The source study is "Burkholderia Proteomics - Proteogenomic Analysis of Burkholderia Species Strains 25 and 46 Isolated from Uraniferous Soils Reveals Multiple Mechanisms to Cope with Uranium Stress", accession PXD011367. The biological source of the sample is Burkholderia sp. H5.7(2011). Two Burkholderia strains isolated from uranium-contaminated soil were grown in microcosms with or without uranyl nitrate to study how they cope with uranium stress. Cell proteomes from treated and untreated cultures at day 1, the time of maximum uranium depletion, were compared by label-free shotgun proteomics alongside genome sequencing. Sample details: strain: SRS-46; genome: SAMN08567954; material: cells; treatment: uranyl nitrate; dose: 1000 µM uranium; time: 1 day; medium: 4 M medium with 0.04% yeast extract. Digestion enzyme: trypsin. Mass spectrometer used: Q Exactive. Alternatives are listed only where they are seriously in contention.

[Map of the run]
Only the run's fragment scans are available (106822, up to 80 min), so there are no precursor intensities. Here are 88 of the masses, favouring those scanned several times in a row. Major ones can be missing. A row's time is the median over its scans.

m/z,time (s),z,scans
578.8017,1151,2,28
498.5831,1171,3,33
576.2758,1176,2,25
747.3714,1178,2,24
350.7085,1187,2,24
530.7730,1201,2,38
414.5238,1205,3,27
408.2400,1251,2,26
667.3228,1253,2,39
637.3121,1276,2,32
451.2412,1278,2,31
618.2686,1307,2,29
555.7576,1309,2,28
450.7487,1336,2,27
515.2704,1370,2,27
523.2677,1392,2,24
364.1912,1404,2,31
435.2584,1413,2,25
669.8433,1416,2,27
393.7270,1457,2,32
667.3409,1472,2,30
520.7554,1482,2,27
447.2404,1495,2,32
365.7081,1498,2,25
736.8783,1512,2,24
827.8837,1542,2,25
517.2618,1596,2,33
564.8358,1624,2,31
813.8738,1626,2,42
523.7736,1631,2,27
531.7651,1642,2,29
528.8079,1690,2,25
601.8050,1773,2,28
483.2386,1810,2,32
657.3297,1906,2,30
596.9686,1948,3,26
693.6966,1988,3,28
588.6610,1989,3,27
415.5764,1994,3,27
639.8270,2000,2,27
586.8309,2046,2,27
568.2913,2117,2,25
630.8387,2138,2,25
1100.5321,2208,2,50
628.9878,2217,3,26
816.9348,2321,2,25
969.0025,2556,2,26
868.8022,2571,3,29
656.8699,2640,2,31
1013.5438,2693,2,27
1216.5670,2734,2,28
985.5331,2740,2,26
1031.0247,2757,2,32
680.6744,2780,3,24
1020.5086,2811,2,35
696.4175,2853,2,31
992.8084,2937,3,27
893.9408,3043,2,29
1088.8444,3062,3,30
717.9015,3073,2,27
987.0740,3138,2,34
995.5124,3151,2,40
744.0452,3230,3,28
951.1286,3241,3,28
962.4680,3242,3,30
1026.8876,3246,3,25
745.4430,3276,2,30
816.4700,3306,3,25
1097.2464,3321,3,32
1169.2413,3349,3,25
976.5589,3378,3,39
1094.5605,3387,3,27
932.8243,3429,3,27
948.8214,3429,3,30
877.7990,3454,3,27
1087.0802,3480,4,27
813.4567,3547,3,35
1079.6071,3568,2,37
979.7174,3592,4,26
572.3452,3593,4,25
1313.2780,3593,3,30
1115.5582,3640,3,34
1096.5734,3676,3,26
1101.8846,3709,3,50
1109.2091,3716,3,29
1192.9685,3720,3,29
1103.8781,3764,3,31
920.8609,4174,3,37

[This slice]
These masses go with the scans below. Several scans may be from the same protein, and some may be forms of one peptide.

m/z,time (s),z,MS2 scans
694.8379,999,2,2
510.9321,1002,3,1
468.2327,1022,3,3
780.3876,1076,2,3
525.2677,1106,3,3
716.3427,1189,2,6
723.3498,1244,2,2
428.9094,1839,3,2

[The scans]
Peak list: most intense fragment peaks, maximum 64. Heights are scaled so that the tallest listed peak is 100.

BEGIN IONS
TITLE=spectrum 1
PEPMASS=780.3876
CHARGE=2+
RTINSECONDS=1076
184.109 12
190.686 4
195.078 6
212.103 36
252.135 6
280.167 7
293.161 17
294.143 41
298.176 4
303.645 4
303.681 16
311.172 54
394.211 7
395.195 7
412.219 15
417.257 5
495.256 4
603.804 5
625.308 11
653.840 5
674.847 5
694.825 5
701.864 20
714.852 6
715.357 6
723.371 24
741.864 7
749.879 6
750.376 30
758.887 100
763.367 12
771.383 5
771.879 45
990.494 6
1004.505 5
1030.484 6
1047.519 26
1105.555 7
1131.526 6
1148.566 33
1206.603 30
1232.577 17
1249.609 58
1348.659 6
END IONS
Shortlist:
#1 NPVTTGC(+57.02)NQK(+43.01)NRK	0.90
Labelled peaks: a2 (184.109), b2-NH3 (195.078), b2 (212.103), int PVT-H2O (280.167), b3-H2O (293.161), b3-NH3 (294.143), int PVT (298.176), b3 (311.172), b4-H2O (394.211), b4-NH3 (395.195), b4 (412.219), y3 (417.257), b5-H2O (495.256), y10^2+ (625.308), y11^2+ (674.847), y12-NH3^2+ (714.852), y12-NH3^2+ isotope (715.357), y12^2+ (723.371), parent-H2O^2+ (771.383), parent-NH3^2+ (771.879), y7 (990.494), y8-NH3 (1030.484), y8 (1047.519), y9-NH3 (1131.526), y9 (1148.566), y10-NH3 (1232.577), y10 (1249.609)

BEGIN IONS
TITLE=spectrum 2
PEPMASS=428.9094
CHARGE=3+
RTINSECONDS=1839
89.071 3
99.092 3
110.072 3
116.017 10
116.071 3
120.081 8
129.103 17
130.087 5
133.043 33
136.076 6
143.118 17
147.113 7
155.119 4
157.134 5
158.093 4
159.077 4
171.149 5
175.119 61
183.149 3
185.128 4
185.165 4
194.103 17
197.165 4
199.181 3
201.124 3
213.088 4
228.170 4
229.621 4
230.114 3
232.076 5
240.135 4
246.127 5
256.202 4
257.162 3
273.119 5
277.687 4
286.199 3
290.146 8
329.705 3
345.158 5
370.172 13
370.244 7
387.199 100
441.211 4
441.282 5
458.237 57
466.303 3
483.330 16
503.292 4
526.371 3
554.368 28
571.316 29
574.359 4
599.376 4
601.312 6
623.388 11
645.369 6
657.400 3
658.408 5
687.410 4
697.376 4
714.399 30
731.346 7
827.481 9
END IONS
Shortlist:
#1 KQLIAC(+57.02)LAPDR	0.99
Labelled peaks: b2-H2O^2+ (120.081), immonium C(cam) (133.043), int IA-CO (157.134), y1-NH3 (158.093), y1 (175.119), int IA (185.128), y3^2+ (194.103), int PD (213.088), y4^2+ (229.621), int AC(+57.02) (232.076), b2-NH3 (240.135), b2 (257.162), y2-NH3 (273.119), b5^2+ (277.687), y2 (290.146), int IAC(+57.02) (345.158), y3-NH3 (370.172), b3 (370.244), y3 (387.199), y4-NH3 (441.211), y4 (458.237), b4-NH3 (466.303), b4 (483.330), a5 (526.371), b5 (554.368), y5 (571.316), b6-NH3 (697.376), b6 (714.399), y6 (731.346), b7 (827.481)

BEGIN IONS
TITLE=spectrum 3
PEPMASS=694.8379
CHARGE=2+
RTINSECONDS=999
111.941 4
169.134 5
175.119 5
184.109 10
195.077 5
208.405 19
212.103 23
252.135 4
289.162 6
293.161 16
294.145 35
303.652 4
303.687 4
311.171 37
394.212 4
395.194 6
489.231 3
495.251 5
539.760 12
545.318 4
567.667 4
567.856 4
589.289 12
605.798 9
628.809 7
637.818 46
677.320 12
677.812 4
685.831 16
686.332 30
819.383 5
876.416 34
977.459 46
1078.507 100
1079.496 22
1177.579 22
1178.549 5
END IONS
Relative to scan 1, the neutral mass is about 171.10 Da lighter. Recurring here: that scan's b2 and b3. Shifted by that mass, divided by the ion's charge: scan 1's y7 to 819.383 (y6 here), y8 to 876.416 (y7 here), y9 to 977.459 (y8 here), y10 to 1078.507 (y9 here), y10^2+ to 539.760 (y9^2+ here).
Shortlist:
#1 NPVTTGC(+57.02)NQKNR	0.99
Labelled peaks: y1 (175.119), a2 (184.109), b2-NH3 (195.077), b2 (212.103), y2 (289.162), b3-H2O (293.161), b3-NH3 (294.145), b3 (311.171), b4-H2O (394.212), b4-NH3 (395.194), y8^2+ (489.231), b5-H2O (495.251), y9^2+ (539.760), y4 (545.318), y10^2+ (589.289), y11-H2O^2+ (628.809), y11^2+ (637.818), parent-H2O^2+ (685.831), parent-NH3^2+ (686.332), y6 (819.383), y7 (876.416), y8 (977.459), y9 (1078.507), y10 (1177.579)

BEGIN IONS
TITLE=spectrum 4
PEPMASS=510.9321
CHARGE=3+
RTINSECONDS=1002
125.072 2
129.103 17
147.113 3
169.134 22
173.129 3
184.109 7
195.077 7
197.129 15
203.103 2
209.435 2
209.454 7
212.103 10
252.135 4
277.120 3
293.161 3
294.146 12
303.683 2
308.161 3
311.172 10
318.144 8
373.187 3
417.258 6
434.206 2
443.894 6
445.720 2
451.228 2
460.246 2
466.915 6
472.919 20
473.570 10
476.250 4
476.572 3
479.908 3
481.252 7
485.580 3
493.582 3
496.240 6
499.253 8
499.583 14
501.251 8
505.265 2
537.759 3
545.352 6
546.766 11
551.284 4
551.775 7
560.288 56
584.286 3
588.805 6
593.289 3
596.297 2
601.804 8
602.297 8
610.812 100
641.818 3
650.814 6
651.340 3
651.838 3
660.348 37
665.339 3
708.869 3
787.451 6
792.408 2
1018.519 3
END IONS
Relative to scan 1, this peptide measures about 28.99 Da lighter. The peaks in common include scan 1's b2, b3 and y3. Shifted by that mass, divided by the ion's charge: that scan's y8 to 1018.519, y10^2+ to 610.812, y11^2+ to 660.348, y12^2+ to 708.869.
Shortlist:
#1 NPVTTGC(+71.04)NQKNRK	0.90
Labelled peaks: y1-H2O (129.103), y1 (147.113), int PV-CO (169.134), a2 (184.109), b2-NH3 (195.077), int PV (197.129), int TT (203.103), b2 (212.103), b3-H2O (293.161), b3-NH3 (294.146), b3 (311.172), y3 (417.258), y12^3+ (472.919), y7^2+ (481.252), b5-NH3 (496.240), y8-NH3^2+ (501.251), y4 (545.352), y9-H2O^2+ (551.284), y9-NH3^2+ (551.775), y9^2+ (560.288), y10-H2O^2+ (601.804), y10-NH3^2+ (602.297), y10^2+ (610.812), y11-H2O^2+ (651.340), y11-NH3^2+ (651.838), y11^2+ (660.348), y12^2+ (708.869), y6 (787.451), y8 (1018.519)

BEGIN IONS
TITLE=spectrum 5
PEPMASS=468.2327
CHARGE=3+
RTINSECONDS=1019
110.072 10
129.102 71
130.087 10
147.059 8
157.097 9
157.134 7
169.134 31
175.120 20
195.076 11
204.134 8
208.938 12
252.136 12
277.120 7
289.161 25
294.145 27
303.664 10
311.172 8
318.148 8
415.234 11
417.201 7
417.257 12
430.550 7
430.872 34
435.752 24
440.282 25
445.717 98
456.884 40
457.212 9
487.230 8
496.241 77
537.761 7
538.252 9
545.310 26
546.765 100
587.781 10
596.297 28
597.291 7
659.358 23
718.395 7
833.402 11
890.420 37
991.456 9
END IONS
Compared with scan 3, the neutral mass is about 14.02 Da heavier. The peaks in common include scan 3's b3, y1, y2 and y4. Moved by the same mass, divided by the ion's charge: scan 3's y6 to 833.402, y7 to 890.420, y8^2+ to 496.241, y9^2+ to 546.765, y10^2+ to 596.297.
Shortlist:
#1 NPVTTGC(+71.04)NQKNR	0.90
Labelled peaks: y1 (175.120), b2-NH3 (195.076), y2 (289.161), b3-NH3 (294.145), b3 (311.172), y6^2+ (417.201), y3 (417.257), y7^2+ (445.717), y8-H2O^2+ (487.230), y8^2+ (496.241), y9-H2O^2+ (537.761), y9-NH3^2+ (538.252), y4 (545.310), y9^2+ (546.765), y10-NH3^2+ (587.781), y10^2+ (596.297), y5 (659.358), y6 (833.402), y7 (890.420)

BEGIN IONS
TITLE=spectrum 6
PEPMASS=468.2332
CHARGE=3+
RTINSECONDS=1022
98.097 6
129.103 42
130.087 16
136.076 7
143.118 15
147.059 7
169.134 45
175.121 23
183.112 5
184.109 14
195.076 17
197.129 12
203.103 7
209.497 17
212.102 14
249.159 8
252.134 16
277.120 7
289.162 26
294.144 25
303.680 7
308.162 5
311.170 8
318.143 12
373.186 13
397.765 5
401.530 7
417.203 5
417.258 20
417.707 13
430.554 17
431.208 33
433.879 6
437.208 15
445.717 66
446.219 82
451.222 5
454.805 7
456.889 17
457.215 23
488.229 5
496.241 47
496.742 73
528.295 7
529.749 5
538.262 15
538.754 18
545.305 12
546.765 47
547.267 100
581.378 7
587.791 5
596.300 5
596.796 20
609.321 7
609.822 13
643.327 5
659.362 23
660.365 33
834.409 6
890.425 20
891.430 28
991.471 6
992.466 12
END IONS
Same precursor as scan 5 and at about the same time. The peaks in common include that scan's y3, y5, y6^2+, y7, y7^2+, y8^2+, y9^2+ and y10^2+.
Shortlist:
#1 NPVTTGC(+71.04)NQKNR	0.90
Labelled peaks: y1 (175.121), a2 (184.109), b2-NH3 (195.076), b2 (212.102), y2 (289.162), b3-NH3 (294.144), b3 (311.170), y6^2+ (417.203), y3 (417.258), y7-NH3^2+ (437.208), y7^2+ (445.717), y8^2+ (496.241), y4-NH3 (528.295), y9^2+ (546.765), y10-NH3^2+ (587.791), y10^2+ (596.300), y5 (659.362), y7 (890.425), y8 (991.471)

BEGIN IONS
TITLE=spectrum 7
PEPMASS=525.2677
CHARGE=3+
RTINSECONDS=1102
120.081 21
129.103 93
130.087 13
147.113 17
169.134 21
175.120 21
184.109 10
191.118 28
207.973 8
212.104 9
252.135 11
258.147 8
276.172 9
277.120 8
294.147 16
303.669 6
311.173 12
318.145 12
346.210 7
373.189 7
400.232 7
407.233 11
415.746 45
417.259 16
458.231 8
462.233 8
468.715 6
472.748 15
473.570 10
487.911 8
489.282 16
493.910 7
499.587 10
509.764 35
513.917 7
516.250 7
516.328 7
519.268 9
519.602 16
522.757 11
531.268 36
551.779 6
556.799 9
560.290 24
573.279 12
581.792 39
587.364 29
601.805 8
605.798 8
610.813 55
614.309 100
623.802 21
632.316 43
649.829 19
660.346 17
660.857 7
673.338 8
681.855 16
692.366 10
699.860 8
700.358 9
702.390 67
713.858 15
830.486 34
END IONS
Compared with scan 1, the neutral mass is about 14.02 Da heavier. Recurring here: that scan's b2, b3 and y3. Moved by the same mass, divided by the ion's charge: that scan's y10^2+ to 632.316, y11^2+ to 681.855.
Shortlist:
#1 NPVTTGC(+57.02)NQK(+57.02)NRK	0.70
#2 something unlisted	0.30
Labelled peaks: y1-H2O (129.103), y1-NH3 (130.087), y1 (147.113), a2 (184.109), b2 (212.104), b3-NH3 (294.147), b3 (311.173), y3-NH3 (400.232), y3 (417.259), parent-H2O^3+ (519.268), y8-NH3^2+ (522.757), y8^2+ (531.268), y9-NH3^2+ (573.279), y9^2+ (581.792), y10-NH3^2+ (623.802), y10^2+ (632.316), y11-NH3^2+ (673.338), y11^2+ (681.855)

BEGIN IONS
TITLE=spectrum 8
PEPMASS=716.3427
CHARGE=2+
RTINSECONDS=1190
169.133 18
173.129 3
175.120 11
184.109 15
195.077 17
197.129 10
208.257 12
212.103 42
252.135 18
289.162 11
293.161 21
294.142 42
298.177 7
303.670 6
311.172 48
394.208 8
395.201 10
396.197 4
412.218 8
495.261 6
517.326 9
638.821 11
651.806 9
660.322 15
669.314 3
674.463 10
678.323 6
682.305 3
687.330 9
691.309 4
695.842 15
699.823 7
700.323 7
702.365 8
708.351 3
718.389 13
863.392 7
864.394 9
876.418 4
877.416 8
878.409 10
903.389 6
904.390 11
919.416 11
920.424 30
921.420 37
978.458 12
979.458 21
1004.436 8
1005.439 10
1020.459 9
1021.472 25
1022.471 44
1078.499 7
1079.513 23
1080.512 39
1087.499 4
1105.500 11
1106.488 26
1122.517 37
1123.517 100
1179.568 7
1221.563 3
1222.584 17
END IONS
Relative to scan 3, the neutral mass is about 43.01 Da heavier. The peaks in common include that scan's b2, b3, y1 and y2. Moved by the same mass: scan 3's y7 to 919.416, y8 to 1020.459.
Shortlist:
#1 NPVTTGC(+57.02)NQK(+43.01)NR	0.90
Labelled peaks: y1 (175.120), a2 (184.109), b2-NH3 (195.077), b2 (212.103), y2 (289.162), b3-H2O (293.161), b3-NH3 (294.142), int PVT (298.177), b3 (311.172), b4-H2O (394.208), b4 (412.218), b5-H2O (495.261), y5 (702.365), y7 (919.416), y8 (1020.459)

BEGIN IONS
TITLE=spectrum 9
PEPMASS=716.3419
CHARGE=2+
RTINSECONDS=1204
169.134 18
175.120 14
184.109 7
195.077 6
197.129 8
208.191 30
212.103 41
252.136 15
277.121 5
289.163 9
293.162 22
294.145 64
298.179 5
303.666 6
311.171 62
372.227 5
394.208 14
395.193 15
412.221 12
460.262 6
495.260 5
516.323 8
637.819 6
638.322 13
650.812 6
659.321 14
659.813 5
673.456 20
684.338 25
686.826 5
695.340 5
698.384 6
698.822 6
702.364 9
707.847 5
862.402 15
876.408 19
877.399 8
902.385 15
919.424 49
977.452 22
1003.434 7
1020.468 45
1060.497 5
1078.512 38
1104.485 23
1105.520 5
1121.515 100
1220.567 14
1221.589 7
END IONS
Same precursor as scan 8 and at about the same time. The peaks in common include that scan's b2, b3, b4, y1, y2, y5, y7 and y8.
Shortlist:
#1 NPVTTGC(+57.02)NQK(+43.01)NR	0.90
Labelled peaks: int PV-CO (169.134), y1 (175.120), a2 (184.109), b2-NH3 (195.077), int PV (197.129), b2 (212.103), y2 (289.163), b3-H2O (293.162), b3-NH3 (294.145), int PVT (298.179), b3 (311.171), b4-H2O (394.208), b4-NH3 (395.193), b4 (412.221), y3 (460.262), b5-H2O (495.260), y11-NH3^2+ (650.812), y11^2+ (659.321), y5 (702.364), y6 (862.402), y7-NH3 (902.385), y7 (919.424), y8-NH3 (1003.434), y8 (1020.468), y9-NH3 (1104.485), y9 (1121.515), y10 (1220.567)

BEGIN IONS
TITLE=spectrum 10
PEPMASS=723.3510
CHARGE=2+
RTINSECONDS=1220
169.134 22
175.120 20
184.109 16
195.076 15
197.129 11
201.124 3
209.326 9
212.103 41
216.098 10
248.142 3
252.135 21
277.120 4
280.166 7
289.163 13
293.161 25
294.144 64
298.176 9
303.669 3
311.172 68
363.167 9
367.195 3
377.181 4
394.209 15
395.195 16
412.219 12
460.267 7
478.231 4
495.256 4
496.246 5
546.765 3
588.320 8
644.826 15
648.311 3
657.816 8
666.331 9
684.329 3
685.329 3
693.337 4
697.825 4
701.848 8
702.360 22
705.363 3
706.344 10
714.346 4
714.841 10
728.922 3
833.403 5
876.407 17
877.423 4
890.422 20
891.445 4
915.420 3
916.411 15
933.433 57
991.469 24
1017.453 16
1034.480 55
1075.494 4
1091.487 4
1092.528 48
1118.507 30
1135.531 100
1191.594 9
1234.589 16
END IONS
Compared with scan 3, this peptide measures about 57.03 Da heavier. Shared peaks include that scan's b2, b3, y1 and y2. Shifted by that mass: scan 3's y6 to 876.407, y7 to 933.433, y8 to 1034.480, y9 to 1135.531, y10 to 1234.589.
Shortlist:
#1 NPVTTGC(+57.02)NQK(+57.02)NR	0.70
#2 something unlisted	0.30
Labelled peaks: int PV-CO (169.134), y1 (175.120), a2 (184.109), b2-NH3 (195.076), int PV (197.129), int VT (201.124), b2 (212.103), int PVT-H2O (280.166), y2 (289.163), b3-H2O (293.161), b3-NH3 (294.144), int PVT (298.176), b3 (311.172), b4-H2O (394.209), b4-NH3 (395.195), b4 (412.219), b5-H2O (495.256), b5-NH3 (496.246), y11-NH3^2+ (657.816), y11^2+ (666.331), parent-H2O^2+ (714.346), parent-NH3^2+ (714.841), y6 (876.407), y7-NH3 (916.411), y7 (933.433), y8-NH3 (1017.453), y8 (1034.480), y9-NH3 (1118.507), y9 (1135.531), y10 (1234.589)

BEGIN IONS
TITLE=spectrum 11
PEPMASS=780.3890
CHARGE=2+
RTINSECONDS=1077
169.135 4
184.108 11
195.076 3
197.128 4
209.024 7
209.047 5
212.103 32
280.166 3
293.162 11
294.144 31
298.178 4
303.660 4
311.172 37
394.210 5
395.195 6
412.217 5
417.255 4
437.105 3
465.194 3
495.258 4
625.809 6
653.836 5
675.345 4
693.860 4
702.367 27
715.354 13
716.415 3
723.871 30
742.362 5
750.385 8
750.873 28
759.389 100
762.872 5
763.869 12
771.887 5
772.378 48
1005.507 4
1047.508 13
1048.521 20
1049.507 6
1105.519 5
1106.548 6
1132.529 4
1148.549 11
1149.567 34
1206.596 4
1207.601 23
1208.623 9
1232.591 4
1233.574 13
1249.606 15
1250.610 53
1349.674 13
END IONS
Same precursor as scan 1 and at about the same time. Shared peaks include that scan's b2, b3, b4, y3, y8, y9 and y10.
Shortlist:
#1 NPVTTGC(+57.02)NQK(+43.01)NRK	0.85
#2 something unlisted	0.15
Labelled peaks: a2 (184.108), b2-NH3 (195.076), b2 (212.103), int PVT-H2O (280.166), b3-H2O (293.162), b3-NH3 (294.144), int PVT (298.178), b3 (311.172), b4-H2O (394.210), b4-NH3 (395.195), b4 (412.217), y3 (417.255), b5-H2O (495.258), y5 (716.415), parent-NH3^2+ (771.887), y8 (1047.508), y9 (1148.549), y10-NH3 (1232.591), y10 (1249.606)

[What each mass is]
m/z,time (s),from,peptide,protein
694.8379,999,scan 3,NPVTTGC(+57.02)NQKNR,OmpA-like domain-containing protein (A0AAW3NJX5)
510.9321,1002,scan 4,NPVTTGC(+71.04)NQKNRK,OmpA-like domain-containing protein (A0AAW3NJX5)
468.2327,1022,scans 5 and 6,NPVTTGC(+71.04)NQKNR,OmpA-like domain-containing protein (A0AAW3NJX5)
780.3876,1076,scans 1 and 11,NPVTTGC(+57.02)NQK(+43.01)NRK,OmpA-like domain-containing protein (A0AAW3NJX5)
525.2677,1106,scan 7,NPVTTGC(+57.02)NQK(+57.02)NRK (uncertain),"OmpA-like domain-containing protein (A0AAW3NJX5), if the peptide is right"
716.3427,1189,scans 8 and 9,NPVTTGC(+57.02)NQK(+43.01)NR,OmpA-like domain-containing protein (A0AAW3NJX5)
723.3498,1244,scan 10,NPVTTGC(+57.02)NQK(+57.02)NR (uncertain),"OmpA-like domain-containing protein (A0AAW3NJX5), if the peptide is right"
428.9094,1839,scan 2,KQLIAC(+57.02)LAPDR,OmpA-like domain-containing protein (A0AAW3NJX5)

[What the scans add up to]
- Scans 1, 2, 3, 4, 5, 6, 8, 9 and 11: 3 peptides of OmpA-like domain-containing protein (WK53_21615, A0AAW3NJX5, Burkholderia ubonensis). These scans cover residues 181-203 of its 223 residues. Scans 7 and 10 may belong here too.